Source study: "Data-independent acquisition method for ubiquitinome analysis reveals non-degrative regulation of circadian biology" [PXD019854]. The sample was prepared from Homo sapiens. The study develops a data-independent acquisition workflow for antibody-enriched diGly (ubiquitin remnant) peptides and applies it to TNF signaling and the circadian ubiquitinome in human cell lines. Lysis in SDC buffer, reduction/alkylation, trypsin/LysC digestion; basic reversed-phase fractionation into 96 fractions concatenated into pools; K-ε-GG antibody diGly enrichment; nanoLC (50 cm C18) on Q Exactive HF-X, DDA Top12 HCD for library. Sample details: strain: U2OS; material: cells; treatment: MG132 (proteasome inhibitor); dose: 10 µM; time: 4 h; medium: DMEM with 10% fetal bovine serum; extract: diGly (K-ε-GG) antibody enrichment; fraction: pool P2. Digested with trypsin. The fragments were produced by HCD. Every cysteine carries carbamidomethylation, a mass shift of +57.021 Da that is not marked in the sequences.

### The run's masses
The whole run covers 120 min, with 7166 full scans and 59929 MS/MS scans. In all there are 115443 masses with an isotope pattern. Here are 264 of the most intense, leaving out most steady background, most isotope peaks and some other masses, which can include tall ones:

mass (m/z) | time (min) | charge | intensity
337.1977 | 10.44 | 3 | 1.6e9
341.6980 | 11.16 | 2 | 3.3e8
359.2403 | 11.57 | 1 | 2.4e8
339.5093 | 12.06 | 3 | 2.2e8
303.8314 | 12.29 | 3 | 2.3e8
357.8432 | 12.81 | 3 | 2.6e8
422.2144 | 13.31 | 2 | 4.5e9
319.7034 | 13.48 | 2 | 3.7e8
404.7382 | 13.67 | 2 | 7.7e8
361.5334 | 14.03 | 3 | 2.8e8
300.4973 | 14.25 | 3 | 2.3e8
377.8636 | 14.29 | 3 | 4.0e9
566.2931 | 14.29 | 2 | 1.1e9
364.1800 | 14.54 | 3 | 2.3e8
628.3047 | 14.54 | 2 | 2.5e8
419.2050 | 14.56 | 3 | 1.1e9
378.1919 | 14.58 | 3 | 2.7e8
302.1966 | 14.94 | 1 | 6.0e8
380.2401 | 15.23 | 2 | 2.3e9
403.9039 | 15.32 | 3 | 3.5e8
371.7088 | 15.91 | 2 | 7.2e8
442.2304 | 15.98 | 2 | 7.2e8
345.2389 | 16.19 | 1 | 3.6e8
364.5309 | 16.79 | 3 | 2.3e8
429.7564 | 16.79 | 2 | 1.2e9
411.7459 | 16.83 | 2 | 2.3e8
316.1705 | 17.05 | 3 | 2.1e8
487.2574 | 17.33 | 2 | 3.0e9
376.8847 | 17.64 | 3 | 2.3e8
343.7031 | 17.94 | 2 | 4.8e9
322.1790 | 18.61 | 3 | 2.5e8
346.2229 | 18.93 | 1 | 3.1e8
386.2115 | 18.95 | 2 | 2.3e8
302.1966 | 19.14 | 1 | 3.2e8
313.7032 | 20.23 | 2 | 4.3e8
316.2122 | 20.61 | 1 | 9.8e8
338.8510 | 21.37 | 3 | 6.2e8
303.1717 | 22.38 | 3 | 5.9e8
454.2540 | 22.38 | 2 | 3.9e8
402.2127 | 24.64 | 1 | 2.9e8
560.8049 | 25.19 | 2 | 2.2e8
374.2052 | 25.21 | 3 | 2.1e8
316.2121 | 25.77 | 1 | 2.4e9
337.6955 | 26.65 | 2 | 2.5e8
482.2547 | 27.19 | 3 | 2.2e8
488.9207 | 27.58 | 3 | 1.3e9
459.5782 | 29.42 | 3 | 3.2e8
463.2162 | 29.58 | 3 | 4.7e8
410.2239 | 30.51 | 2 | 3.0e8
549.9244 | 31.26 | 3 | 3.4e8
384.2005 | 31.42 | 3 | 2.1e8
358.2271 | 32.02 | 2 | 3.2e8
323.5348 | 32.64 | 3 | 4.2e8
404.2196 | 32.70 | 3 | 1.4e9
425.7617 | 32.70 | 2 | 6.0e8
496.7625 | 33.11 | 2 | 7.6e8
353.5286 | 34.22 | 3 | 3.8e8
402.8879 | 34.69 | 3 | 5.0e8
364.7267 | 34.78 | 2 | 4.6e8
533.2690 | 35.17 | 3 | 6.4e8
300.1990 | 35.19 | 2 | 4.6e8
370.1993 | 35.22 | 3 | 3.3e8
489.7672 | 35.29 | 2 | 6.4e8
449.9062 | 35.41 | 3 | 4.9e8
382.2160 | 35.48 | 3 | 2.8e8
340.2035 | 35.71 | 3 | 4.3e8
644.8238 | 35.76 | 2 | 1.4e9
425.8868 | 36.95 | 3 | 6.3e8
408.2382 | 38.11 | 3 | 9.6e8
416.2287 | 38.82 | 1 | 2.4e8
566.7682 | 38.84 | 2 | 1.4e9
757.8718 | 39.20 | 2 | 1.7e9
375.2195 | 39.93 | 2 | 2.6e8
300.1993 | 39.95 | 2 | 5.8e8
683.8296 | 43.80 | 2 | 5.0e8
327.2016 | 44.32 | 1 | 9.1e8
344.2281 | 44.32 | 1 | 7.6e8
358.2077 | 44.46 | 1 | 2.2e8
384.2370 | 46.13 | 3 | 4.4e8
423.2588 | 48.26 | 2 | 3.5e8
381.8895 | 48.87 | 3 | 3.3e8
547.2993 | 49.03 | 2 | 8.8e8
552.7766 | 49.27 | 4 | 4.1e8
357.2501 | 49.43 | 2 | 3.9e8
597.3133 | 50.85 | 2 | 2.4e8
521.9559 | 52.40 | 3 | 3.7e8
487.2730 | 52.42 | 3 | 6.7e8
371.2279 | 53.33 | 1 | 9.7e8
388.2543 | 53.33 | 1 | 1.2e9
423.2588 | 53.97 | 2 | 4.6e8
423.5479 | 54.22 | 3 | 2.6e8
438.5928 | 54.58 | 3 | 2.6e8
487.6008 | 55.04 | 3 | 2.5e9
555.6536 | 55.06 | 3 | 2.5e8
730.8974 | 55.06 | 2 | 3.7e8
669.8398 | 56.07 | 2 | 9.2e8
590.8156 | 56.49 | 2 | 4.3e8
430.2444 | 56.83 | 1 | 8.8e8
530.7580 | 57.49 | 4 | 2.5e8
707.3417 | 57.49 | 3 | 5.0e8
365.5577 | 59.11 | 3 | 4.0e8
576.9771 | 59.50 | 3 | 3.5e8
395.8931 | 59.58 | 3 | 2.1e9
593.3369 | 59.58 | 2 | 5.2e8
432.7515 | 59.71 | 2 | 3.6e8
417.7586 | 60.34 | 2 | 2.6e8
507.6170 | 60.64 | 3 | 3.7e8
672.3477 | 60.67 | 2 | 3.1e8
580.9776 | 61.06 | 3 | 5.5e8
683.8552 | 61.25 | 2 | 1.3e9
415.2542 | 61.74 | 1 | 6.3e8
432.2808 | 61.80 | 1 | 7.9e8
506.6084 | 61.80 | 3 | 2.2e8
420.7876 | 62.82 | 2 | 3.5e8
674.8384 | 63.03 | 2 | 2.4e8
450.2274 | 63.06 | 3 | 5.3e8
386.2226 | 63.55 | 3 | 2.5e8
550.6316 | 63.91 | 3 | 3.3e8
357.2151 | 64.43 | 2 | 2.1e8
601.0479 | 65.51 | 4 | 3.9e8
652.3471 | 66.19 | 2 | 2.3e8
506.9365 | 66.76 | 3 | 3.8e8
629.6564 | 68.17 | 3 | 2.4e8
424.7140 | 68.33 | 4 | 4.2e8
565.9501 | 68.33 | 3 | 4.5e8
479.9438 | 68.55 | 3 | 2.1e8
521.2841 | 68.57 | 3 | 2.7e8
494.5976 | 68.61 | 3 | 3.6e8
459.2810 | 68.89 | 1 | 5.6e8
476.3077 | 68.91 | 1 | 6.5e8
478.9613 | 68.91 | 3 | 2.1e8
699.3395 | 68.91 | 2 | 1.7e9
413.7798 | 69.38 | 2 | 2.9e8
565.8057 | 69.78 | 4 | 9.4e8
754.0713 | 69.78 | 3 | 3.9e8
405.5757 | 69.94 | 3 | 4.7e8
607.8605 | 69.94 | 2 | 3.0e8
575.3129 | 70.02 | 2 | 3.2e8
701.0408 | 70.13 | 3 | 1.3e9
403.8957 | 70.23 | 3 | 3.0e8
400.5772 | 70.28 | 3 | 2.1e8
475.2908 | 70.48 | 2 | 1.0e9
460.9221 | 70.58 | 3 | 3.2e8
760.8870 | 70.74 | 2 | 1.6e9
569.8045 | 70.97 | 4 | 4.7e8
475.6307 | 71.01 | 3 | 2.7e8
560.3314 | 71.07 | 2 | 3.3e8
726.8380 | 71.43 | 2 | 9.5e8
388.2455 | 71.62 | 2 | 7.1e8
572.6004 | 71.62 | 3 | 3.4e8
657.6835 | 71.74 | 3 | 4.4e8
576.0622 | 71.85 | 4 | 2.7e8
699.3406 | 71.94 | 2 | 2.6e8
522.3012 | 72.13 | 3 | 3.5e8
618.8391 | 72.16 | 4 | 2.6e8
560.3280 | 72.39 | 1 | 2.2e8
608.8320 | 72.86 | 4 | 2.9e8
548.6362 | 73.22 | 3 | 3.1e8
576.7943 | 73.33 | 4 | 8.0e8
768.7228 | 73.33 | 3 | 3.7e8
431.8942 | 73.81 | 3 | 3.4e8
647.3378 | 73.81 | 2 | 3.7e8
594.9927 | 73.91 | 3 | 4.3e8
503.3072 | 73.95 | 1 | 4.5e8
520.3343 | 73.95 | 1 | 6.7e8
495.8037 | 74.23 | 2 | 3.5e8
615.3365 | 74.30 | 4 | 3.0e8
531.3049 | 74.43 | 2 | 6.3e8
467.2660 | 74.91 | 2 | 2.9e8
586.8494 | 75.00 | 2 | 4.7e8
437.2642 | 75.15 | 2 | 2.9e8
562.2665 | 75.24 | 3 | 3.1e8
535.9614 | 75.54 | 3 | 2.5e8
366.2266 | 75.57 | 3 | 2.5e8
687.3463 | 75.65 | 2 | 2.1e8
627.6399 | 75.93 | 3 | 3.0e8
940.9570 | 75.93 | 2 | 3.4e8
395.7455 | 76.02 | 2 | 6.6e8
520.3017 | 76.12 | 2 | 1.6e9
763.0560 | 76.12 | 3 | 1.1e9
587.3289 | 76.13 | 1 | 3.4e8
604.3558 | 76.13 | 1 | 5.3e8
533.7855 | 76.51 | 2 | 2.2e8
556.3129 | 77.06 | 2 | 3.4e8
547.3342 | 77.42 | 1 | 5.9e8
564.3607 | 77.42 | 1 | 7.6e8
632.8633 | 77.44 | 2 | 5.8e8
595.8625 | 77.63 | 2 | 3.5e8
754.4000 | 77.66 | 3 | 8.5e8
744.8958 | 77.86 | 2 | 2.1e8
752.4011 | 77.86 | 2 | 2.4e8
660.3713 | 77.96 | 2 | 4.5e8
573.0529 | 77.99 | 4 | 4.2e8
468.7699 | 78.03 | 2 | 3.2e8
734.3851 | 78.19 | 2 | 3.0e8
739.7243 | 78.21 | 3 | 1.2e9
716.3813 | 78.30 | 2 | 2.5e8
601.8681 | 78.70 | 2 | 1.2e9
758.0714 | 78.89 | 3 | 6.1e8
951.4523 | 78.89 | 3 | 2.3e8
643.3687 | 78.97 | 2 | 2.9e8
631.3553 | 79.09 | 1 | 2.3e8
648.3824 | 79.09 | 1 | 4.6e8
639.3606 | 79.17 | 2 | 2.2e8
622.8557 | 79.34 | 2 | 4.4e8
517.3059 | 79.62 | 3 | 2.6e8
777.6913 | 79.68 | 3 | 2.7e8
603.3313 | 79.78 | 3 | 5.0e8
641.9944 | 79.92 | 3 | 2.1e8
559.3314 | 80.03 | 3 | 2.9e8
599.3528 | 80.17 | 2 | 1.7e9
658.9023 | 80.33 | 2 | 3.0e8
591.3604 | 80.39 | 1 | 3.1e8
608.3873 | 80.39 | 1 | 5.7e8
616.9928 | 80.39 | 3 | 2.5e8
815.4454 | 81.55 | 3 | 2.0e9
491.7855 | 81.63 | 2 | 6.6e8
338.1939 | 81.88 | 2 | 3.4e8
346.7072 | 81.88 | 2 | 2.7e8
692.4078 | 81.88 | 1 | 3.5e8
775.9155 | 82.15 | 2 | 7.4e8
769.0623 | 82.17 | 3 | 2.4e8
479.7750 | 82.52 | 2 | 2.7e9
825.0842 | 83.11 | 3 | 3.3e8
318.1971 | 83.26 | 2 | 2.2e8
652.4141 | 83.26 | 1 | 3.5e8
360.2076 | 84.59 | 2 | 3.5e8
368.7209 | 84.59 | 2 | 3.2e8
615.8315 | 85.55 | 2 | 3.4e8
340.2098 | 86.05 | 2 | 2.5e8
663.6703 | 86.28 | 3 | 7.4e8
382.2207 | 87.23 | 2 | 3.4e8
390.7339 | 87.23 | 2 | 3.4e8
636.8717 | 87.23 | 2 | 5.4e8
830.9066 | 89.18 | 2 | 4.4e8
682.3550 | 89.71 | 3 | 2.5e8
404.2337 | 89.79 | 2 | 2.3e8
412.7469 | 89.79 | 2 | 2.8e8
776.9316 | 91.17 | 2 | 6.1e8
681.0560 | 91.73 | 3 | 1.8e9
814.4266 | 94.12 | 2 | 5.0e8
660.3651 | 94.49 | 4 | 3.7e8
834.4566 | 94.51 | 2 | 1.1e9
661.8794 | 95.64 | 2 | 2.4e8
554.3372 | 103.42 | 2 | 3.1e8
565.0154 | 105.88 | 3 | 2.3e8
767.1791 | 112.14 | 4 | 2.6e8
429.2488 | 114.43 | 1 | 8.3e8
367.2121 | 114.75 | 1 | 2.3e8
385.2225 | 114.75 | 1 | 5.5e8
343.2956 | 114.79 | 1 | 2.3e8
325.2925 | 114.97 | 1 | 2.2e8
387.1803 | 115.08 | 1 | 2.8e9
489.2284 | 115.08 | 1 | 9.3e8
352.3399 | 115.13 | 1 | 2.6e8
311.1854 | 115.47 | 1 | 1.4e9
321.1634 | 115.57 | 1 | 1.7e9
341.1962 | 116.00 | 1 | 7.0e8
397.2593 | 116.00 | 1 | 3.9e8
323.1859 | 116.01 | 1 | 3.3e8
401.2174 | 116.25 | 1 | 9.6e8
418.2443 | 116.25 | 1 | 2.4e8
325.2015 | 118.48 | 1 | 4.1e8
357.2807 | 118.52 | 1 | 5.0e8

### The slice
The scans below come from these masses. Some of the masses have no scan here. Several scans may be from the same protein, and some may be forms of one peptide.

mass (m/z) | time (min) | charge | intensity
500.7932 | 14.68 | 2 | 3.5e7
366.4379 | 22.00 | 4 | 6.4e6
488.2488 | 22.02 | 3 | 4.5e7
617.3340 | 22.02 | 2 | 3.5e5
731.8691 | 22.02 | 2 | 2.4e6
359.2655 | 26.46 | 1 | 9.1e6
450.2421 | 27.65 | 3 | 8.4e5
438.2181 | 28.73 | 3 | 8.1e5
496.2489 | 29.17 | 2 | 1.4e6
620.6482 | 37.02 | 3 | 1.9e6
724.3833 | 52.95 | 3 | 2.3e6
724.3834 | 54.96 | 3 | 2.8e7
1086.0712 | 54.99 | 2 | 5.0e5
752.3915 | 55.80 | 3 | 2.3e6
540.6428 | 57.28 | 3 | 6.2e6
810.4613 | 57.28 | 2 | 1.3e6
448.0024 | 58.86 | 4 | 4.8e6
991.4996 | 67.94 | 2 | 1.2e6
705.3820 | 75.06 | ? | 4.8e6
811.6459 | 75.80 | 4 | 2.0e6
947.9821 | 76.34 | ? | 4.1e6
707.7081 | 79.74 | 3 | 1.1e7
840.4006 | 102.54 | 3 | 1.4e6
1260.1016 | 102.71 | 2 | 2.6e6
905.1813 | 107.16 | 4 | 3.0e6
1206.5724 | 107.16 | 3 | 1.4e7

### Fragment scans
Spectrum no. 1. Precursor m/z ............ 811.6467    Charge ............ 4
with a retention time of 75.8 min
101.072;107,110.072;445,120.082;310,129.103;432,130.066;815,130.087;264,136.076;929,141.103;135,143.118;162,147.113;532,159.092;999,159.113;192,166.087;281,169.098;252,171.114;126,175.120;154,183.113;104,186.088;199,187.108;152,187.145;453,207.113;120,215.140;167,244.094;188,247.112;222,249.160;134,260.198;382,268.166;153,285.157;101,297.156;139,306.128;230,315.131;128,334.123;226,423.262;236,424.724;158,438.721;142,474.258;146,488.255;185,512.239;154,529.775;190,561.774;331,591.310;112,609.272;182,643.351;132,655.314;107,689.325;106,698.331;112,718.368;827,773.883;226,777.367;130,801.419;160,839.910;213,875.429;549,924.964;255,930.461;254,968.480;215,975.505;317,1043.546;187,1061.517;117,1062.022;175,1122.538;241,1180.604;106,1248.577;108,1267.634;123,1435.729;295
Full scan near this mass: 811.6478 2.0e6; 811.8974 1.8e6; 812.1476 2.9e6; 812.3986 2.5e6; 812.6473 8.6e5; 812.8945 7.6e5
Interpreted peaks:
imm(W): 159.092
imm(Y): 136.076
y13(2+): 718.368
y16(2+): 875.429
y1: 147.113
imm(H): 110.072
y1-18: 129.103
y2: 260.198
b9(2+): 561.774
b8: 975.505
y13: 1435.729
y1-17: 130.087
y17(2+): 924.964
y8: 930.461
internal PA: 169.098
b9: 1122.538
y3: 423.262
internal M[Oxidation]W-28: 306.128
y14-18(2+): 773.883
internal M[Oxidation]W: 334.123
internal VM[Oxidation]: 247.112
y18(2+): 968.480
y15(2+): 839.910
internal AN: 186.088
internal SV-28: 159.113
internal NE: 244.094
y9: 1043.546
b8(2+): 488.255
b4: 609.272
y19(2+) iso1: 1062.022
internal AV-28: 143.118
y7: 801.419
internal PAV: 268.166
internal SV: 187.108
b7(2+): 438.721
internal PA-28: 141.103
y5: 643.351
b6: 777.367
internal ANE: 315.131
internal AV: 171.114
y11: 1267.634
y19(2+): 1061.517
b11(2+): 698.331
b11-18(2+): 689.325
y10: 1180.604
y4-17(2+): 285.157
Top hit: DK[GG]NHPAVVM[Oxidation]WSVANEPASHLESAGYYLK
Assignment confidence: secure, 99%
Other possibilities: none found
From: Beta-glucuronidase (GUSB, P08236)

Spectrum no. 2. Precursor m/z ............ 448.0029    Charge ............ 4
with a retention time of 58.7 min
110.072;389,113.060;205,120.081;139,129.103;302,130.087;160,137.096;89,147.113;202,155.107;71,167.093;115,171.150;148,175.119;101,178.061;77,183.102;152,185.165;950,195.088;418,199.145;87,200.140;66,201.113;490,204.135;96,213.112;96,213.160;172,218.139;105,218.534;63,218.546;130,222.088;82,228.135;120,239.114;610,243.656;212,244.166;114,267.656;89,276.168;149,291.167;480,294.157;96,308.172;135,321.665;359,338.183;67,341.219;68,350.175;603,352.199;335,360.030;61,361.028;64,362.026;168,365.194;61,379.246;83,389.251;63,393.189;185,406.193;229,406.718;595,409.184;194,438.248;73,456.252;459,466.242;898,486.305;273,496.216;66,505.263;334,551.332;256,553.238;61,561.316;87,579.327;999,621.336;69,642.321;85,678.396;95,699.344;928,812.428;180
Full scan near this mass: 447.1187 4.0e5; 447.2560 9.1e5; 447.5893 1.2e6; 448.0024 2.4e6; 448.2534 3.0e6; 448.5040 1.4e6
Interpreted peaks: none made
Top hit: not identified

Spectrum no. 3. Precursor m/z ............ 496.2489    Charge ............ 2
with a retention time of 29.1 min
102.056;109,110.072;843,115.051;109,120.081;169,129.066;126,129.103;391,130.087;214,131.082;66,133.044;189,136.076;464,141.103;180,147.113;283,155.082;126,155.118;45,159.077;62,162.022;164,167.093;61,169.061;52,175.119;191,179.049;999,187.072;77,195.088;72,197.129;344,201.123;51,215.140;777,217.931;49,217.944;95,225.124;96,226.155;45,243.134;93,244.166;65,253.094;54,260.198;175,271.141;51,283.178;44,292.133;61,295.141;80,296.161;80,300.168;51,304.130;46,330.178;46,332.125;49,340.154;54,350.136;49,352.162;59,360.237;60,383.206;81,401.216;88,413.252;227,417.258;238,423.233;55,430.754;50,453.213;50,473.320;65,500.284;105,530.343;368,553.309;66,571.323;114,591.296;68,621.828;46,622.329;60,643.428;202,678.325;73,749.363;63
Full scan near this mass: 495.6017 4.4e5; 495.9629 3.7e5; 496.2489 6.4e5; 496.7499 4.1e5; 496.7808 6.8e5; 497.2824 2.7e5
Interpreted peaks:
y1: 179.049
a2: 215.140
internal K[GG]GL: 413.252
imm(C(cam)): 133.044
a1: 102.056
internal SK[GG]GL: 500.284
b2-18: 225.124
b2: 243.134
internal ASK[GG]: 401.216
internal ASK[GG]-18: 383.206
b3-18: 296.161
y5: 678.325
y4: 591.296
y6: 749.363
y2: 292.133
Top hit: EIASK[GG]GLC
Assignment confidence: secure, 99%
Other possibilities: none found
From: Structural maintenance of chromosomes protein 4 (SMC4, Q9NTJ3)

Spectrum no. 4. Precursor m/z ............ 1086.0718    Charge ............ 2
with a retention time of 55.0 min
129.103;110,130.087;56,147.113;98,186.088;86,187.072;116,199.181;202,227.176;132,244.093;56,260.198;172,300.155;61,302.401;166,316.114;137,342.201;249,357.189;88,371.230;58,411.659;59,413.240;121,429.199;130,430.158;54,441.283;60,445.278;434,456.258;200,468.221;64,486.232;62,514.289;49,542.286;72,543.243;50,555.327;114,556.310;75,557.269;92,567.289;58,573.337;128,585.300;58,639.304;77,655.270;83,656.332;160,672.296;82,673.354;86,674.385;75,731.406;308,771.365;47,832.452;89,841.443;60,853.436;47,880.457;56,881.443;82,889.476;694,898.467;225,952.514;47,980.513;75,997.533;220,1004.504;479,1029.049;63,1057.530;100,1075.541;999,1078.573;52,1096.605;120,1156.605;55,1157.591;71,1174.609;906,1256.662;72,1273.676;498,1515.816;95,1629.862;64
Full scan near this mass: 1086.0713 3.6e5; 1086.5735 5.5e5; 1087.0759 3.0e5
Interpreted peaks:
y11: 1075.541
y12: 1174.609
y9: 889.476
y13: 1273.676
y10: 1004.504
y4: 445.278
y7: 731.406
b3: 342.201
b7: 898.467
b8: 997.533
a2: 199.181
internal NK[GG]V: 456.258
y2: 260.198
b6: 656.332
internal DAE: 316.114
b2: 227.176
internal LDAE: 429.199
y5: 573.337
b4: 413.240
b9: 1096.605
internal DA: 187.072
internal NK[GG]VV: 555.327
y1-18: 129.103
y11-18: 1057.530
y1: 147.113
y14: 1515.816
internal AENK[GG]: 557.269
y8: 832.452
internal NK[GG]: 357.189
internal QG: 186.088
b7-17: 881.443
b6-17: 639.304
y6: 674.385
b8-17: 980.513
y5-17: 556.310
b5: 542.286
y13-17: 1256.662
y12-17: 1157.591
y15: 1629.862
internal ENK[GG]-18: 468.221
internal ENK[GG]: 486.232
internal LDA: 300.155
internal K[GG]VV: 441.283
internal ENK[GG]V: 585.300
y3-17: 371.230
b7-18: 880.457
y1-17: 130.087
internal EN: 244.093
y12-18: 1156.605
internal DAEN: 430.158
a5: 514.289
Top hit: LLDAENK[GG]VVAN[Deamidated]GTGTQGQLK
Assignment confidence: probable, 90%
Other possibilities: none found
From: Beta-glucuronidase (GUSB, P08236)

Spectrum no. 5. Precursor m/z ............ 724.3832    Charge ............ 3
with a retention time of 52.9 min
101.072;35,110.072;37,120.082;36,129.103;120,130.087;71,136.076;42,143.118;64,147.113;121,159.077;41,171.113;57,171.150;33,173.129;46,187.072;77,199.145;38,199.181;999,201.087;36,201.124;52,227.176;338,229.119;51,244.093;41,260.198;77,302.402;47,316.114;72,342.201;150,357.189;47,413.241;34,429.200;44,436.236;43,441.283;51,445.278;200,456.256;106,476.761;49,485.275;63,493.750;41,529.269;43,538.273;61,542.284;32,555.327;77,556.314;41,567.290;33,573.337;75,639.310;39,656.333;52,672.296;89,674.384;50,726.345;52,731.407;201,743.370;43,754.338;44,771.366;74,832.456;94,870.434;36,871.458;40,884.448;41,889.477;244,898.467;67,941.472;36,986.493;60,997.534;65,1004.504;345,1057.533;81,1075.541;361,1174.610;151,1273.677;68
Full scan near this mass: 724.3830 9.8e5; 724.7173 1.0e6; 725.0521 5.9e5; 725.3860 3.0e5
Same neutral mass as scan 4, at another charge, but 2 min earlier. Recurring here: that scan's y6, y7, y8, y9, y10, y11, y12 and y13.
Interpreted peaks:
a2: 199.181
y11: 1075.541
y10: 1004.504
b2: 227.176
y9: 889.477
y7: 731.407
y4: 445.278
y12: 1174.610
b3: 342.201
y1: 147.113
y1-18: 129.103
internal NK[GG]V: 456.256
y8: 832.456
y11-18: 1057.533
internal DA: 187.072
y2: 260.198
internal NK[GG]VV: 555.327
y5: 573.337
internal DAE: 316.114
y1-17: 130.087
y13: 1273.677
b7: 898.467
b8: 997.534
internal VA-28: 143.118
y11(2+): 538.273
y10-18: 986.493
internal VA: 171.113
internal LD-28: 201.124
b6: 656.333
internal K[GG]VV: 441.283
internal LD: 229.119
y6: 674.384
internal NK[GG]: 357.189
internal LDAE: 429.200
y9-18(2+): 436.236
y11-18(2+): 529.269
internal GT: 159.077
y5-17: 556.314
y10-18(2+): 493.750
internal EN: 244.093
y9-18: 871.458
internal VV: 199.145
internal AE: 201.087
imm(Q): 101.072
b4: 413.241
internal VV-28: 171.150
b5: 542.284
Top hit: LLDAENK[GG]VVAN[Deamidated]GTGTQGQLK
Assignment confidence: probable, 90%
Other possibilities: none found
From: Beta-glucuronidase (GUSB, P08236)

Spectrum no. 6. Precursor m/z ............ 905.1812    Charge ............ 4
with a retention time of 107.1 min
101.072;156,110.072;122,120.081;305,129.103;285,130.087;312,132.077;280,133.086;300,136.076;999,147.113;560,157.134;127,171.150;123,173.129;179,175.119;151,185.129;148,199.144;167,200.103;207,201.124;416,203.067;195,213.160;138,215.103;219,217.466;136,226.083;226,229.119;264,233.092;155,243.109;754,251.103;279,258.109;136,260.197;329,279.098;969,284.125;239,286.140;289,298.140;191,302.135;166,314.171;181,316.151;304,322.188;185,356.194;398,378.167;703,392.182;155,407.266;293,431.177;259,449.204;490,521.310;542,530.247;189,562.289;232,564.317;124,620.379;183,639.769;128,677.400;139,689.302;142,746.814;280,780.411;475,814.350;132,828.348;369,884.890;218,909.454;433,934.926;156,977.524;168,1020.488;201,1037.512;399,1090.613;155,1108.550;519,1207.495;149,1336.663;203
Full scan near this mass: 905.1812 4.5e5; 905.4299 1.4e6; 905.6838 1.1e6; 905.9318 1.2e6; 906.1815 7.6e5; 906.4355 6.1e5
Interpreted peaks:
imm(Y): 136.076
b2: 279.098
b3: 378.167
y1: 147.113
y4: 521.310
y9: 1108.550
b4: 449.204
y6: 780.411
y7: 909.454
internal IS: 201.124
y8: 1037.512
b14(2+): 828.348
y2: 260.197
y1-17: 130.087
imm(F): 120.081
internal DSI: 316.151
y3: 407.266
internal DVA: 286.140
y1-18: 129.103
b13(2+): 746.814
a2: 251.103
internal LD: 229.119
internal DSID: 431.177
internal VDS-18: 284.125
b5: 562.289
internal DV: 215.103
b15(2+): 884.890
internal AQ: 200.103
y11: 1336.663
y8-17: 1020.488
internal DS: 203.067
internal DSI-18: 298.140
internal HAL: 322.188
y5: 620.379
internal VVD: 314.171
internal IS-28: 173.129
internal VV: 199.144
internal VDS: 302.135
imm(Q): 101.072
internal LDY: 392.182
internal AI: 185.129
b12(2+): 689.302
internal IV: 213.160
internal QE: 258.109
internal AI-28: 157.134
internal VV-28: 171.150
imm(H): 110.072
Top hit: YDVAISSCCHALDYIVVDSIDIAQECVNFLK
Assignment confidence: secure, 99%
Other possibilities: none found
From: Structural maintenance of chromosomes protein 4 (SMC4, Q9NTJ3)

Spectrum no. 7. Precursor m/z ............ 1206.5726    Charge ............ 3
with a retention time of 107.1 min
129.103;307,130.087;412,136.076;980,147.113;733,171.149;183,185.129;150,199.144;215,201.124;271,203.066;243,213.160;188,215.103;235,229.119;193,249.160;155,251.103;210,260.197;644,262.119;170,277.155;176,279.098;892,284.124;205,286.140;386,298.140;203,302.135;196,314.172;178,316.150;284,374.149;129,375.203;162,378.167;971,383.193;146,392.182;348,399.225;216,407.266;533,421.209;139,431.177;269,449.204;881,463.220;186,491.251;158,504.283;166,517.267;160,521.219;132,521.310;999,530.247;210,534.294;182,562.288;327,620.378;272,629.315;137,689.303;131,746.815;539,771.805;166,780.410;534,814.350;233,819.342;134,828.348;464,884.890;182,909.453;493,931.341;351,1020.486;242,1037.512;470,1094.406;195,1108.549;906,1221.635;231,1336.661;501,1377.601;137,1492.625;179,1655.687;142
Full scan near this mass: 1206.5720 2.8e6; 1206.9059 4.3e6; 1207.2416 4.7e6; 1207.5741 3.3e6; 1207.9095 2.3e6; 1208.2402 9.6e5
The same neutral mass as scan 6, at another charge and at about the same time. Recurring here: scan 6's y3, y4, y5, y6, y7, y8, y9 and y11.
Interpreted peaks:
y4: 521.310
imm(Y): 136.076
b3: 378.167
y9: 1108.549
b2: 279.098
b4: 449.204
y1: 147.113
y2: 260.197
b13(2+): 746.815
y6: 780.410
y3: 407.266
y11: 1336.661
y7: 909.453
y8: 1037.512
b14(2+): 828.348
y1-17: 130.087
internal DVA: 286.140
internal LDY: 392.182
b5: 562.288
y1-18: 129.103
internal DSI: 316.150
y5: 620.378
internal IS: 201.124
internal DSID: 431.177
internal DS: 203.066
y8-17: 1020.486
internal DV: 215.103
y10: 1221.635
internal DVAI: 399.225
internal VV: 199.144
a2: 251.103
internal VDS-18: 284.124
internal DSI-18: 298.140
internal VDS: 302.135
internal LD: 229.119
internal IV: 213.160
internal ALDY: 463.220
internal VV-28: 171.149
a5: 534.294
b15(2+): 884.890
b13: 1492.625
internal VVD: 314.172
internal YI: 277.155
internal NF: 262.119
y4-17: 504.283
internal NFL: 375.203
internal DYIV: 491.251
internal YI-28: 249.160
internal AI: 185.129
b14: 1655.687
a4: 421.209
b12: 1377.601
b14-18(2+): 819.342
internal CVNF: 521.219
b12(2+): 689.303
internal CVN: 374.149
Top hit: YDVAISSCCHALDYIVVDSIDIAQECVNFLK
Assignment confidence: secure, 99%
Other possibilities: none found
From: Structural maintenance of chromosomes protein 4 (SMC4, Q9NTJ3)

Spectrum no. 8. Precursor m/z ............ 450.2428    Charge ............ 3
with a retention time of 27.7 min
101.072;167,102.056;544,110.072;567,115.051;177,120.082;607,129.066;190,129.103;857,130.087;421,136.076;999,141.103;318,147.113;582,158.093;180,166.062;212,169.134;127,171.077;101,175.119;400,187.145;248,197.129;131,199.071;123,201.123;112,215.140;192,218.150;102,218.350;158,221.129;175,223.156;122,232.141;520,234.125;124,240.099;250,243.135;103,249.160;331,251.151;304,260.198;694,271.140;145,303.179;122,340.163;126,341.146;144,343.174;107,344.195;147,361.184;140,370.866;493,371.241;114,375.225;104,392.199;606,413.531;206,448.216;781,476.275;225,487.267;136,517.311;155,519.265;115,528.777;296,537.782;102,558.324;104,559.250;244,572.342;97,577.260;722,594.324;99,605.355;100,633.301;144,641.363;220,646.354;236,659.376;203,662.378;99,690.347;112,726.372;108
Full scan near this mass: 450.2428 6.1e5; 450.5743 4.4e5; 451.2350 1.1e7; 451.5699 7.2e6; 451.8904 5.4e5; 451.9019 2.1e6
Interpreted peaks:
y4: 448.216
y5: 577.260
imm(E): 102.056
y2: 232.141
y1: 175.119
y5-18: 559.250
b5-18: 641.363
b5: 659.376
y1-17: 158.093
b2: 344.195
y3: 361.184
y6: 690.347
y3-18: 343.174
b4: 558.324
Top hit: TK[GG]TITIESEGR
Assignment confidence: secure, 99%
Other possibilities: none found
From: Chromodomain-helicase-DNA-binding protein 9 (CHD9, Q3L8U1)

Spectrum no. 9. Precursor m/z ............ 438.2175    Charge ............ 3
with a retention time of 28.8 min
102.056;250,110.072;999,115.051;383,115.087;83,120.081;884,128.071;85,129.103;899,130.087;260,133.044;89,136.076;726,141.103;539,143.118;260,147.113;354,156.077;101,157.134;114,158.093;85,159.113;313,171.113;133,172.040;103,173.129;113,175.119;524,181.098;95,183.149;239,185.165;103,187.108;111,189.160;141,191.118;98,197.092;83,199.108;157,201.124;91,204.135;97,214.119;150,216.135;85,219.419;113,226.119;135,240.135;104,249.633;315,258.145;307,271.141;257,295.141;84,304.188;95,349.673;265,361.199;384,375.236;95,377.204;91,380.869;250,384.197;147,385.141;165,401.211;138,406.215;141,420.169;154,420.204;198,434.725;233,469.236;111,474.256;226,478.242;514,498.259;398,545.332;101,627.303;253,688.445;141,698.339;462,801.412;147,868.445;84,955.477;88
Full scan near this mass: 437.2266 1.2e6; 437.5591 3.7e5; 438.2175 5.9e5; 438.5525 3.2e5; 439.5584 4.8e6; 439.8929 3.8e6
Interpreted peaks:
imm(H): 110.072
y1: 175.119
y8(2+): 478.242
y5: 698.339
y3: 498.259
y2: 361.199
y3(2+): 249.633
internal SGL: 258.145
y5(2+): 349.673
y4: 627.303
imm(E): 102.056
y7(2+): 434.725
y6(2+): 406.215
y8-18(2+): 469.236
internal SGL-18: 240.135
y8: 955.477
y1-17: 158.093
y7: 868.445
Top hit: DK[GG]SGLAEHWR
Assignment confidence: secure, 99%
Other possibilities: none found
From: Zinc finger protein 766 (ZNF766, Q5HY98)

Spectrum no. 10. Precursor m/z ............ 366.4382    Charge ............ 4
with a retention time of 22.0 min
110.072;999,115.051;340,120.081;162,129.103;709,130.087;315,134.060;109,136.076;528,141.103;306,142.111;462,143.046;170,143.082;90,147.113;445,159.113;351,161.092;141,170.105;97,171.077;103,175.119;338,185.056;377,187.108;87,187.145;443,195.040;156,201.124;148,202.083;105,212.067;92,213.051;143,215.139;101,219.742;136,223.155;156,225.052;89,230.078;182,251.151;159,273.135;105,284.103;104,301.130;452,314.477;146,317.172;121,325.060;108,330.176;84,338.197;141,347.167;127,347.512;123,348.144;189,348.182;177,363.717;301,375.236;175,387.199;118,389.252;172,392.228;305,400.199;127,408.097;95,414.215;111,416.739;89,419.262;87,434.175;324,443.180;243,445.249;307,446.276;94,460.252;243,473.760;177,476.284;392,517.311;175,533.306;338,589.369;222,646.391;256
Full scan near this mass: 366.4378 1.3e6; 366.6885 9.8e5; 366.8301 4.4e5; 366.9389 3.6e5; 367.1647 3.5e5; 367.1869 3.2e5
Interpreted peaks:
imm(H): 110.072
y1-18: 129.103
imm(Y): 136.076
y1: 147.113
y4: 533.306
y1-17: 130.087
y6(2+): 392.228
y5: 646.391
b2: 230.078
y7(2+): 473.760
y2: 389.252
b2-17: 213.051
internal VYH: 400.199
internal SGK[GG]: 387.199
internal YHI: 414.215
a2: 202.083
y3: 446.276
b2-18: 212.067
Top hit: DNTSVYHISGK[GG]K
Assignment confidence: secure, 99%
Other possibilities: none found
From: Structural maintenance of chromosomes protein 4 (SMC4, Q9NTJ3)

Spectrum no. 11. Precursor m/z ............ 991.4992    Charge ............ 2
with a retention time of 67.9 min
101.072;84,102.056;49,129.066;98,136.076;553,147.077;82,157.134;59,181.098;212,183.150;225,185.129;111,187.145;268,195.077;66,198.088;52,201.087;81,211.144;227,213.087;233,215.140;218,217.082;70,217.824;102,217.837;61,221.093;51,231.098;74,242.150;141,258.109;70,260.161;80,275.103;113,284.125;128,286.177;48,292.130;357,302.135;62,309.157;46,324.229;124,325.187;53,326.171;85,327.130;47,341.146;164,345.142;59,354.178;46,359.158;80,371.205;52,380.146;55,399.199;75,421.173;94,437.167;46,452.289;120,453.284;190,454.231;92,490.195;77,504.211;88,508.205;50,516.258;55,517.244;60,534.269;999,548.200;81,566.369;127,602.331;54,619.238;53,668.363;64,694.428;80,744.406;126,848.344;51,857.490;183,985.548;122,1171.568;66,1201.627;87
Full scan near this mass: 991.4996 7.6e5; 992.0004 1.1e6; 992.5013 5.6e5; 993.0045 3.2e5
Interpreted peaks:
b3: 534.269
imm(Y): 136.076
b2: 292.130
internal K[GG]PI: 453.284
b6: 857.490
y3-18: 242.150
internal AET-18: 284.125
internal K[GG]PII: 566.369
b5: 744.406
internal PII: 324.229
b7: 985.548
internal PIIQ: 452.289
b2-17: 275.103
y2-18: 129.066
internal EYGA: 421.173
b9: 1201.627
imm(Q): 101.072
y2: 147.077
y3: 260.161
internal GAET: 359.158
internal GAE: 258.109
internal PIIQSE: 668.363
internal AET: 302.135
b3-17: 517.244
internal QSE: 345.142
b3-18: 516.258
internal SEY: 380.146
internal QSEY: 508.205
imm(E): 102.056
internal TIA: 286.177
internal QSE-18: 327.130
internal SEYG: 437.167
Top hit: YQK[GG]PIIQSEYGAETIAG
Assignment confidence: secure, 99%
Other possibilities: none found
From: Beta-glucuronidase (GUSB, P08236)

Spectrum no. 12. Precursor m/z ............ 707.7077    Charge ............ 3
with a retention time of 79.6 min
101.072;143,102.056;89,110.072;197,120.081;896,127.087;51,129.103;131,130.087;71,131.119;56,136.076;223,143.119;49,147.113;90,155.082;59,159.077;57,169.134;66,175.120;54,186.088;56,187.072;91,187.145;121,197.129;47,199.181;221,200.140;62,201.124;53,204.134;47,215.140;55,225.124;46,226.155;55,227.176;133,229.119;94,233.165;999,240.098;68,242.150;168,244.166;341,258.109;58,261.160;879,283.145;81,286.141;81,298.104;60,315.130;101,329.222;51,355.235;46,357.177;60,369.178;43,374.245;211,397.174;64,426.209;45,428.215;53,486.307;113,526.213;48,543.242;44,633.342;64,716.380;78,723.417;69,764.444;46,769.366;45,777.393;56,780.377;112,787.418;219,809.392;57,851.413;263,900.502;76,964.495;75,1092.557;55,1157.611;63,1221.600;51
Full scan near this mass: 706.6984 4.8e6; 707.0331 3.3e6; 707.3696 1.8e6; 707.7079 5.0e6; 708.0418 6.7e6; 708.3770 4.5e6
Interpreted peaks:
a2: 233.165
imm(F): 120.081
b2: 261.160
y2: 244.166
y6: 851.413
internal LI-28: 199.181
y6-64: 787.418
b3: 374.245
internal LQ: 242.150
imm(Q): 101.072
internal LI: 227.176
y1-18: 129.103
y3: 486.307
y5: 780.377
internal QGE: 315.130
internal EV: 229.119
internal GE: 187.072
y1: 147.113
imm(E): 102.056
internal GEV: 286.141
y5-64: 716.380
y7-64: 900.502
y7: 964.495
y1-17: 130.087
internal EQ-18: 240.098
y4: 633.342
internal VEQ: 357.177
internal EQ: 258.109
internal GE-28: 159.077
y13-17(2+): 809.392
internal QG: 186.088
y8: 1092.557
y2-18: 226.155
internal EV-28: 201.124
internal LQGE: 428.215
y9: 1221.600
internal ILQ: 355.235
y6(2+): 426.209
Top hit: FLILQGEVEQIAM[Oxidation]M[Oxidation]K[GG]PK
Assignment confidence: secure, 99%
Other possibilities: none found
From: Structural maintenance of chromosomes protein 4 (SMC4, Q9NTJ3)

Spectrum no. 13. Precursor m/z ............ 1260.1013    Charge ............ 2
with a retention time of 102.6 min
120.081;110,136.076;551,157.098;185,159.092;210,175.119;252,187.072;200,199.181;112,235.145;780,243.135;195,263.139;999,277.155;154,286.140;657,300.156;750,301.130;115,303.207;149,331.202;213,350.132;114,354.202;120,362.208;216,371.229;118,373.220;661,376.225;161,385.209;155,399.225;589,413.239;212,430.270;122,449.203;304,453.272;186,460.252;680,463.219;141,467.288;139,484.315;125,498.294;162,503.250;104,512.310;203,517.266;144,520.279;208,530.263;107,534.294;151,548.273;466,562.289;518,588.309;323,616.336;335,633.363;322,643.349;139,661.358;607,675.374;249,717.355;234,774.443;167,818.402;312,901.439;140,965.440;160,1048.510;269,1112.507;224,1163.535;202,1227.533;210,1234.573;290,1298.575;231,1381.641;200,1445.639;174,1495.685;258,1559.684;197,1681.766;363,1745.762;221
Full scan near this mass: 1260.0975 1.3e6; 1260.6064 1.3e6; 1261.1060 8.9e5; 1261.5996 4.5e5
Interpreted peaks:
b2: 263.139
a2: 235.145
internal GEL: 300.156
y4: 460.252
y3: 373.220
internal VGE: 286.140
b6: 661.358
internal VGEL: 399.225
imm(Y): 136.076
b5: 548.273
y14-64: 1681.766
y5: 588.309
a6: 633.363
y7: 818.402
y11-64: 1234.573
y9-64: 1048.510
y13-64: 1495.685
y1: 175.119
y6: 717.355
y11: 1298.575
y9: 1112.507
y14: 1745.762
b3: 362.208
internal GELI: 413.239
y10: 1227.533
imm(W): 159.092
a5: 520.279
y10-64: 1163.535
internal GE: 187.072
y12-64: 1381.641
y13: 1559.684
internal EL: 243.135
internal VG: 157.098
y12: 1445.639
b7: 774.443
y8: 965.440
internal VVGE: 385.209
y8-64: 901.439
b6-18: 643.349
internal WN: 301.130
imm(F): 120.081
b5-18: 530.263
Top hit: YVVGELIWNFADFM[Oxidation]TEQSPTR
Assignment confidence: secure, 99%
Other possibilities: none found
From: Beta-glucuronidase (GUSB, P08236)

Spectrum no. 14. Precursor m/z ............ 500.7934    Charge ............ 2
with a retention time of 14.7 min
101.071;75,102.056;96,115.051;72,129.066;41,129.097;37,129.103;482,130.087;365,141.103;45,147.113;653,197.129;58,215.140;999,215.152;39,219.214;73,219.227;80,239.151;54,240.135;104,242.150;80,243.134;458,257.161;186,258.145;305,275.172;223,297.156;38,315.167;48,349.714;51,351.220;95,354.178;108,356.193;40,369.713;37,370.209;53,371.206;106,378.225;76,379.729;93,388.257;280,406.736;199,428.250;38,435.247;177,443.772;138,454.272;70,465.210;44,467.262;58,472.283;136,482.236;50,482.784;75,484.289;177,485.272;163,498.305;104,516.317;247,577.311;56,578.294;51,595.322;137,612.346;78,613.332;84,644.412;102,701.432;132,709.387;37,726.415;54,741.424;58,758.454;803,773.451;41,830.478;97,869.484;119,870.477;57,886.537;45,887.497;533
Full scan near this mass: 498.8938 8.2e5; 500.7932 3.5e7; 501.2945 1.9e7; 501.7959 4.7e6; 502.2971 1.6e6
Interpreted peaks:
a2: 215.140
y5: 758.454
y1: 147.113
y6: 887.497
y1-18: 129.103
b2: 243.134
y1-17: 130.087
y2-17: 258.145
y3: 388.257
y4: 516.317
y2: 275.172
y2-18: 257.161
y6-18(2+): 435.247
internal K[GG]QL: 484.289
b3: 485.272
b4-18: 595.322
y6-18: 869.484
internal K[GG]Q: 371.206
y4-18: 498.305
imm(E): 102.056
y5(2+): 379.729
b4: 613.332
internal QL: 242.150
internal K[GG]QLQ: 612.346
imm(Q): 101.071
b3-18: 467.262
y5-17: 741.424
y6-17: 870.477
b5: 726.415
internal QLQ: 370.209
b5-17: 709.387
Top hit: LEK[GG]QLQK
Assignment confidence: uncertain, 60%
Other possibilities: IEK[GG]QLQK, uncertain, 40%
From: Structural maintenance of chromosomes protein 4 (SMC4, Q9NTJ3) (or a close relative)

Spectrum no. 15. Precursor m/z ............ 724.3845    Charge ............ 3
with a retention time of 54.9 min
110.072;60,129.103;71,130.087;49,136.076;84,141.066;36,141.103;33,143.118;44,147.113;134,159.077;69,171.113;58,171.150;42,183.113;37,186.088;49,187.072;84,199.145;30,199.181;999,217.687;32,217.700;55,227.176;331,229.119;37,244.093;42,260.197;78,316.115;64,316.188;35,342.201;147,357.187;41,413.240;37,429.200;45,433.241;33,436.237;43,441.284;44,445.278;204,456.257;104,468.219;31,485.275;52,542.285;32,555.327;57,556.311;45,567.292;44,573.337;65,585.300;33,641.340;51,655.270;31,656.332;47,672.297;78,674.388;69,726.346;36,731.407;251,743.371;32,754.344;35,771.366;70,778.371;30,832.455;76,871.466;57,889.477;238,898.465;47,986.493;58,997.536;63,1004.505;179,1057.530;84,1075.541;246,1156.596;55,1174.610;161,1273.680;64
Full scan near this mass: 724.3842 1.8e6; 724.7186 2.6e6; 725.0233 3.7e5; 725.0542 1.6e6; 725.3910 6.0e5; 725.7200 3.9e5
The same neutral mass as scan 4, at another charge and at about the same time. Recurring here: that scan's y6, y7, y8, y9, y10, y11, y12 and y13.
Interpreted peaks:
a2: 199.181
b2: 227.176
y7: 731.407
y11: 1075.541
y9: 889.477
y4: 445.278
y10: 1004.505
y12: 1174.610
b3: 342.201
y1: 147.113
internal NK[GG]V: 456.257
y11-18: 1057.530
internal DA: 187.072
y2: 260.197
y8: 832.455
y1-18: 129.103
y6: 674.388
internal GT: 159.077
y5: 573.337
y13: 1273.680
internal DAE: 316.115
b8: 997.536
y10-18: 986.493
internal VA: 171.113
internal NK[GG]VV: 555.327
y9-18: 871.466
y12-18: 1156.596
internal QG: 186.088
y1-17: 130.087
b6: 656.332
b7: 898.465
internal LDAE: 429.200
y5-17: 556.311
internal VA-28: 143.118
internal K[GG]VV: 441.284
y9-18(2+): 436.237
internal VV-28: 171.150
internal EN: 244.093
internal NK[GG]: 357.187
internal LD: 229.119
b4: 413.240
internal GT-18: 141.066
internal ENK[GG]V: 585.300
b5: 542.285
internal VV: 199.145
Top hit: LLDAENK[GG]VVAN[Deamidated]GTGTQGQLK
Assignment confidence: probable, 90%
Other possibilities: none found
From: Beta-glucuronidase (GUSB, P08236)

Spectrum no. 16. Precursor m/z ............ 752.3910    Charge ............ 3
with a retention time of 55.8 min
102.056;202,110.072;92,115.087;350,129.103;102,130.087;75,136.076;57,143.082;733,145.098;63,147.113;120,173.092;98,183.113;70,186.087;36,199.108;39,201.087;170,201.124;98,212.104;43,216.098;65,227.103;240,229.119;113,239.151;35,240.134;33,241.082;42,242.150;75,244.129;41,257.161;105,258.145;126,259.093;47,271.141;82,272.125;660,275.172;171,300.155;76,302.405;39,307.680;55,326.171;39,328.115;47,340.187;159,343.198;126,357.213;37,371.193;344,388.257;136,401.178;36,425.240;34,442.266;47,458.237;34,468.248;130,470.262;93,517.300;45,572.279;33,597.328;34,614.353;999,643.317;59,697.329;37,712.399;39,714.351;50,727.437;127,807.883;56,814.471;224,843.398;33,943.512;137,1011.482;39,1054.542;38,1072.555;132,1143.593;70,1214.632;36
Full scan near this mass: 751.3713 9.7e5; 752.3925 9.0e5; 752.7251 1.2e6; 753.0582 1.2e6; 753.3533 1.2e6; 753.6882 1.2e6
Interpreted peaks:
y5: 614.353
b2: 143.082
b3: 272.125
a2: 115.087
b4: 371.193
internal PE: 227.103
y7: 814.471
imm(E): 102.056
y2: 275.172
internal AE: 201.087
internal LPE: 340.187
y8: 943.512
y3: 388.257
y9: 1072.555
internal PEIQ: 468.248
y6: 727.437
y2-17: 258.145
a4: 343.198
y1: 147.113
internal EV: 229.119
y2-18: 257.161
y1-18: 129.103
internal SL: 201.124
internal AE-28: 173.092
b5: 470.262
internal AEV: 300.155
y1-17: 130.087
internal IQ: 242.150
internal SL-18: 183.113
y10: 1143.593
internal NT: 216.098
y5(2+): 307.680
internal EE: 259.093
a5: 442.266
y4: 517.300
internal EE-18: 241.082
a3: 244.129
internal PE-28: 199.108
b6: 712.399
y9-18: 1054.542
internal NTNA: 401.178
y11: 1214.632
internal NA: 186.087
internal K[GG]NT: 458.237
y5-17: 597.328
internal K[GG]NTN: 572.279
Top hit: AAEVVK[GG]NTNAAEESLPEIQK
Assignment confidence: secure, 99%
Other possibilities: none found
From: Structural maintenance of chromosomes protein 4 (SMC4, Q9NTJ3)

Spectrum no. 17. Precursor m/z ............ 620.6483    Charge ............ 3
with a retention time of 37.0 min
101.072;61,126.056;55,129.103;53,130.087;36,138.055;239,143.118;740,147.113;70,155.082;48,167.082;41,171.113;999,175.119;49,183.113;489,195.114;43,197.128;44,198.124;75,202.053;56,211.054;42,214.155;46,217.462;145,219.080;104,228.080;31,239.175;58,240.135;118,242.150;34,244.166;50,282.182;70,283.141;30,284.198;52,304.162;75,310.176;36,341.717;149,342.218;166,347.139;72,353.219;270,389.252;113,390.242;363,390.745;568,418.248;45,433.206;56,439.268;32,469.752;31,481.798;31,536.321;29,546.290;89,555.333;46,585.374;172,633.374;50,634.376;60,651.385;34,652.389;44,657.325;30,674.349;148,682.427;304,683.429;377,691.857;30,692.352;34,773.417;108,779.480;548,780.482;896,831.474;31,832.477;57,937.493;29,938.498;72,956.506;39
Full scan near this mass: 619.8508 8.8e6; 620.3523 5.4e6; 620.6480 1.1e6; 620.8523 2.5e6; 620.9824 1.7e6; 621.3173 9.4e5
Interpreted peaks:
y5: 674.349
y6: 773.417
b2: 219.080
y4: 546.290
y2: 304.162
b3: 347.139
imm(Q): 101.072
y3: 433.206
y1: 175.119
b2-64: 155.082
y10-17(2+): 692.352
b3-64: 283.141
y10-18(2+): 691.857
y5-17: 657.325
Top hit: AM[Oxidation]QIQEQK[GG]VQLEER
Assignment confidence: probable, 90%
Other possibilities: none found
From: Structural maintenance of chromosomes protein 4 (SMC4, Q9NTJ3)

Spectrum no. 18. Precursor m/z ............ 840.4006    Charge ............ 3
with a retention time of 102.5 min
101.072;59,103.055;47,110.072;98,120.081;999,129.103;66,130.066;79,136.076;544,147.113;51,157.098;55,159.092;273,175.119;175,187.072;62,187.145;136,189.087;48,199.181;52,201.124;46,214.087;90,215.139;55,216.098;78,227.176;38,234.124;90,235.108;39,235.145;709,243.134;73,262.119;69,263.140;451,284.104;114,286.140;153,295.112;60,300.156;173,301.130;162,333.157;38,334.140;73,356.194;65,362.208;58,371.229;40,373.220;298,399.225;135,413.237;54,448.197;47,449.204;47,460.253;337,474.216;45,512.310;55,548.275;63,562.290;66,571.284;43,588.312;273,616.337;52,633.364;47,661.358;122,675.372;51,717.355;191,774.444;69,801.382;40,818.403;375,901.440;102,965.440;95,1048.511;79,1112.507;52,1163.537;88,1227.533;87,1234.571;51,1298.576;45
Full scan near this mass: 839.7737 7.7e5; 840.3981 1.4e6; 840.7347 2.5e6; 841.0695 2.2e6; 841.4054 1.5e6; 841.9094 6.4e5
The same neutral mass as scan 13, at another charge and at about the same time. Shared peaks include that scan's y4, y5, y6, y7, y8, y9, y10 and y11.
Interpreted peaks:
imm(F): 120.081
a2: 235.145
imm(Y): 136.076
b2: 263.140
y7: 818.403
y4: 460.253
y3: 373.220
y5: 588.312
imm(W): 159.092
y6: 717.355
y1: 175.119
internal GEL: 300.156
internal WN: 301.130
internal VGE: 286.140
internal VGEL: 399.225
b6: 661.358
y8-64: 901.440
y8: 965.440
internal NF-28: 234.124
y10-64: 1163.537
y10: 1227.533
y9-64: 1048.511
internal QS: 216.098
internal FAD: 334.140
internal EL: 243.134
b7: 774.444
internal NF: 262.119
internal VG-28: 129.103
y3-17: 356.194
b5: 548.275
internal GE: 187.072
internal FM[Oxidation]: 295.112
imm(Q): 101.072
b3: 362.208
internal EL-28: 215.139
internal VG: 157.098
internal GELI: 413.237
y9: 1112.507
internal LI-28: 199.181
y11-64: 1234.571
a6: 633.364
internal WNF: 448.197
y8-18(2+): 474.216
y11: 1298.576
y5-17: 571.284
y7-17: 801.382
internal LI: 227.176
internal NFA: 333.157
Top hit: YVVGELIWNFADFM[Oxidation]TEQSPTR
Assignment confidence: secure, 99%
Other possibilities: none found
From: Beta-glucuronidase (GUSB, P08236)

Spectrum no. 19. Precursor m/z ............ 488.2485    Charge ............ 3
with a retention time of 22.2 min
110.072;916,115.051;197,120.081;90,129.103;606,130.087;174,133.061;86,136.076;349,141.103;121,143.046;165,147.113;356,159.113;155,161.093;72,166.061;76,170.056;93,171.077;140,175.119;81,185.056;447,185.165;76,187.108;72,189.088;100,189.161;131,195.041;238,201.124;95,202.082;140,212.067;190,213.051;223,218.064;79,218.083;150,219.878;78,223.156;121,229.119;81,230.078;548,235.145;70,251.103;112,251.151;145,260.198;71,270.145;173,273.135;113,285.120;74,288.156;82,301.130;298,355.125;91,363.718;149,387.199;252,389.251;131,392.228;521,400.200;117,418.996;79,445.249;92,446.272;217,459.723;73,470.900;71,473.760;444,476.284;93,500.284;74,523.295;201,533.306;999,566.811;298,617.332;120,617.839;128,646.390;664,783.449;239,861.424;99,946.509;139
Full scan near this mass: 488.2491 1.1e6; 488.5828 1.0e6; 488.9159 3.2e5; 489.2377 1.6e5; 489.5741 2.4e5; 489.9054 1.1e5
Same neutral mass as scan 10, at another charge and at about the same time. Recurring here: scan 10's b2, y1, y2, y3, y4, y5, y6(2+) and y7(2+).
Interpreted peaks:
y4: 533.306
imm(H): 110.072
y5: 646.390
y1-18: 129.103
b2: 230.078
y6(2+): 392.228
y7(2+): 473.760
y1: 147.113
imm(Y): 136.076
y9(2+): 566.811
internal YH: 301.130
internal SGK[GG]: 387.199
y6: 783.449
b2-17: 213.051
y3: 446.272
y8(2+): 523.295
b2-18: 212.067
y1-17: 130.087
internal TSV-18: 270.145
internal SV-28: 159.113
internal HI: 251.151
internal TS-18: 171.077
a2: 202.082
y7: 946.509
y2: 389.251
y10(2+) iso1: 617.839
internal HI-28: 223.156
y10(2+): 617.332
internal VYH: 400.200
internal YH-28: 273.135
internal TS: 189.088
internal IS: 201.124
internal TSV: 288.156
internal ISGK[GG]: 500.284
internal SV: 187.108
internal TS-28: 161.093
Top hit: DNTSVYHISGK[GG]K
Assignment confidence: secure, 99%
Other possibilities: none found
From: Structural maintenance of chromosomes protein 4 (SMC4, Q9NTJ3)

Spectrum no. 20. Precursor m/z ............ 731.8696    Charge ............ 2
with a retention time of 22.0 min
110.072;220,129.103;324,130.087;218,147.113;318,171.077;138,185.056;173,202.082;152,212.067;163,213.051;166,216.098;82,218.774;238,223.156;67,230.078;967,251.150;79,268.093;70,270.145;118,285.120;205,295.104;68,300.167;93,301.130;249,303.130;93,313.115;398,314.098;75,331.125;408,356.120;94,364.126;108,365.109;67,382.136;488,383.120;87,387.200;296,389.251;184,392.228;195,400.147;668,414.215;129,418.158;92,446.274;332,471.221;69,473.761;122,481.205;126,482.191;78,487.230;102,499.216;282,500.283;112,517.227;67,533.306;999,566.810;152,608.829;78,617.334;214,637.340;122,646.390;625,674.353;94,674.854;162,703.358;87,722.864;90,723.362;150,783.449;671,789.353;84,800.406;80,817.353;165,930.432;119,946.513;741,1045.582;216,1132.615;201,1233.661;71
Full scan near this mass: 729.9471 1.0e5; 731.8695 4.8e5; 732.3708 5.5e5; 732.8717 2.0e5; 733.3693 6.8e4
The same neutral mass as scan 10, at another charge and at about the same time. Shared peaks include that scan's b2, y1, y2, y3, y4, y5, y6(2+) and y7(2+).
Interpreted peaks:
y4: 533.306
b2: 230.078
y7: 946.513
y6: 783.449
b4-18: 400.147
y5: 646.390
b3: 331.125
b3-18: 313.115
y3: 446.274
y1-18: 129.103
y1: 147.113
internal SGK[GG]: 387.200
b5-18: 499.216
internal YH: 301.130
imm(H): 110.072
y1-17: 130.087
y8: 1045.582
y10(2+): 617.334
y9: 1132.615
y6(2+): 392.228
y2: 389.251
b2-17: 213.051
b7: 817.353
b2-18: 212.067
a2: 202.082
y9(2+): 566.810
precursor-17(2+): 723.362
internal YHI: 414.215
y7(2+): 473.761
b8: 930.432
internal ISGK[GG]: 500.283
internal SVYH: 487.230
y11(2+): 674.353
internal GK[GG]: 300.167
a3: 303.130
b4: 418.158
precursor-18(2+): 722.864
a7: 789.353
internal NT: 216.098
internal HI: 251.150
b3-17: 314.098
y10: 1233.661
internal HI-28: 223.156
b5: 517.227
Top hit: DNTSVYHISGK[GG]K
Assignment confidence: secure, 99%
Other possibilities: none found
From: Structural maintenance of chromosomes protein 4 (SMC4, Q9NTJ3)

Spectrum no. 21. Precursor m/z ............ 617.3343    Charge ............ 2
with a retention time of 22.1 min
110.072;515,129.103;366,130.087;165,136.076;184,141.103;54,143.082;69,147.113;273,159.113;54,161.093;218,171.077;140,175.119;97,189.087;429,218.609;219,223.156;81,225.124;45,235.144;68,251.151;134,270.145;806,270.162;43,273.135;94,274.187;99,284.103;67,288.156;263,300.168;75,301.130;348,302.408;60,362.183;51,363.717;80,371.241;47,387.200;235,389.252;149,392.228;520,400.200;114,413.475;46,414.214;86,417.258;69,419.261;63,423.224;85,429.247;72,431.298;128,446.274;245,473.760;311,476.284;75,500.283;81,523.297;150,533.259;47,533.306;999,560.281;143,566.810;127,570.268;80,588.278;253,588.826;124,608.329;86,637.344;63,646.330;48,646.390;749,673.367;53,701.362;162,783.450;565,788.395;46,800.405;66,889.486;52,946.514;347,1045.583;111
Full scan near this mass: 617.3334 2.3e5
Compared with scan 19, the neutral mass is about 229.07 Da lighter. The two peak together, so the shorter may have broken off the longer in the ion source. Shared peaks include scan 19's y4, y5, y6, y6(2+), y7, y7(2+), y8(2+) and y9(2+).
Interpreted peaks:
y4: 533.306
b3-18: 270.145
y5: 646.390
y6: 783.450
y6(2+): 392.228
imm(H): 110.072
b2: 189.087
y1-18: 129.103
internal YH: 301.130
y7: 946.514
y7(2+): 473.760
y1: 147.113
b3: 288.156
b5: 588.278
y3: 446.274
internal SGK[GG]: 387.200
a2: 161.093
imm(Y): 136.076
y1-17: 130.087
b6: 701.362
y8(2+): 523.297
y2: 389.252
a5: 560.281
b2-18: 171.077
internal HI: 251.151
y9(2+): 566.810
internal VYH: 400.200
y8: 1045.583
internal YH-28: 273.135
precursor-18(2+): 608.329
internal YHI: 414.214
internal HI-28: 223.156
internal ISGK[GG]: 500.283
b5-18: 570.268
internal GK[GG]: 300.168
y3-17: 429.247
a6: 673.367
y2-18: 371.241
b7: 788.395
Top hit: TSVYHISGK[GG]K
Assignment confidence: secure, 99%
Other possibilities: none found
From: Structural maintenance of chromosomes protein 4 (SMC4, Q9NTJ3)

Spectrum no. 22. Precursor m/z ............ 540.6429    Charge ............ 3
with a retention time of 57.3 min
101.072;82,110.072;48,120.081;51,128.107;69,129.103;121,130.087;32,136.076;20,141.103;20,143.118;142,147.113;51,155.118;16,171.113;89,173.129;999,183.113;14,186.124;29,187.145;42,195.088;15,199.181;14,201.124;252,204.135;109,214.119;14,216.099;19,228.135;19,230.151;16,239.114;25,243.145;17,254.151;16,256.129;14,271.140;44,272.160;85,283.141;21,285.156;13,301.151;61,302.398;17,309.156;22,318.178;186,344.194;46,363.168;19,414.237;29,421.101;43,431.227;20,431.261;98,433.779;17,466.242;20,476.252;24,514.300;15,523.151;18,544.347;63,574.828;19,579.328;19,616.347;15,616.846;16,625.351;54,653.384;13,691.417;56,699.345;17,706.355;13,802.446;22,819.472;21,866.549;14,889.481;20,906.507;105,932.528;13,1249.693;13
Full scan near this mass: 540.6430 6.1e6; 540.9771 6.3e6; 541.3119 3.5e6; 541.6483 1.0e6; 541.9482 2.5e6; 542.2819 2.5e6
Interpreted peaks:
a2: 173.129
b2: 201.124
y3: 318.178
internal VA-28: 143.118
y1-18: 129.103
y2: 204.135
y8: 906.507
y4: 431.261
internal VA: 171.113
b3: 272.160
imm(Q): 101.072
y5: 544.347
y3-17: 301.151
y6: 691.417
y10(2+): 625.351
imm(F): 120.081
y1: 147.113
internal TK[GG]: 344.194
y1-17: 130.087
y4-17: 414.237
y2-18: 186.124
internal SQFL: 476.252
y7-17: 802.446
y7: 819.472
y8-17: 889.481
internal TK[GG]S: 431.227
internal IN: 228.135
internal SQ: 216.099
y9(2+): 574.828
internal SQF: 363.168
y10-18(2+) iso1: 616.846
b3-18: 254.151
y10-18(2+): 616.347
internal AVTK[GG]: 514.300
b2-18: 183.113
internal ING: 285.156
y10: 1249.693
Top hit: TVAVTK[GG]SQFLINGK
Assignment confidence: secure, 99%
Other possibilities: none found
From: Beta-glucuronidase (GUSB, P08236)

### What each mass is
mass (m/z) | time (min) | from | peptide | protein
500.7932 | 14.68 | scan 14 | LEK[GG]QLQK (I or L uncertain) | SMC4 (or a close relative)
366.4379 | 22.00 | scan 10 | DNTSVYHISGK[GG]K | SMC4
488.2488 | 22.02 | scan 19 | DNTSVYHISGK[GG]K | SMC4
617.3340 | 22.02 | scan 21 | TSVYHISGK[GG]K | SMC4
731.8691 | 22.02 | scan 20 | DNTSVYHISGK[GG]K | SMC4
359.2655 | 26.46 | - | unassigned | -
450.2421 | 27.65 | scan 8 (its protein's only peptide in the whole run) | TK[GG]TITIESEGR | CHD9 (rests on one peptide)
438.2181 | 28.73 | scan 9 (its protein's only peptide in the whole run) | DK[GG]SGLAEHWR | ZNF766 (rests on one peptide)
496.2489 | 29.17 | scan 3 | EIASK[GG]GLC | SMC4
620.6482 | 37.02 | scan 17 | AM[Oxidation]QIQEQK[GG]VQLEER | SMC4
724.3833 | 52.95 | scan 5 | LLDAENK[GG]VVAN[Deamidated]GTGTQGQLK | GUSB
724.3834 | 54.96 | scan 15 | LLDAENK[GG]VVAN[Deamidated]GTGTQGQLK | GUSB
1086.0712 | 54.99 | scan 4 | LLDAENK[GG]VVAN[Deamidated]GTGTQGQLK | GUSB
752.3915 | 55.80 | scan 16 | AAEVVK[GG]NTNAAEESLPEIQK | SMC4
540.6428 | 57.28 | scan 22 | TVAVTK[GG]SQFLINGK | GUSB
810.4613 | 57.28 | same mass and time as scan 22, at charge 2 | TVAVTK[GG]SQFLINGK | GUSB
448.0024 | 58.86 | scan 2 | unassigned | -
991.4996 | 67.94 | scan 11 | YQK[GG]PIIQSEYGAETIAG | GUSB
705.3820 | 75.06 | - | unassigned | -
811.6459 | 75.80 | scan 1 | DK[GG]NHPAVVM[Oxidation]WSVANEPASHLESAGYYLK | GUSB
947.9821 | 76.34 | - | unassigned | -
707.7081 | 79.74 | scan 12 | FLILQGEVEQIAM[Oxidation]M[Oxidation]K[GG]PK | SMC4
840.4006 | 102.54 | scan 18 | YVVGELIWNFADFM[Oxidation]TEQSPTR | GUSB
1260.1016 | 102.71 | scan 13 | YVVGELIWNFADFM[Oxidation]TEQSPTR | GUSB
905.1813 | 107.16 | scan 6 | YDVAISSCCHALDYIVVDSIDIAQECVNFLK | SMC4
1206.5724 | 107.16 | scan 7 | YDVAISSCCHALDYIVVDSIDIAQECVNFLK | SMC4

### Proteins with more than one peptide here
- Scans 1, 4, 5, 11, 13, 15, 18 and 22: 5 peptides of Beta-glucuronidase (GUSB, P08236). These scans cover residues 262-281, 328-341, 437-464, 532-548 and 580-600 of its 651 residues.
- Scans 3, 6, 7, 10, 12, 14, 16, 17, 19, 20 and 21: 8 peptides of Structural maintenance of chromosomes protein 4 (SMC4, Q9NTJ3). These scans cover residues 192-203, 225-241, 414-420, 629-659, 790-803, 969-988 and 1281-1288 of its 1288 residues. 1 of the peptides could also come from a close relative.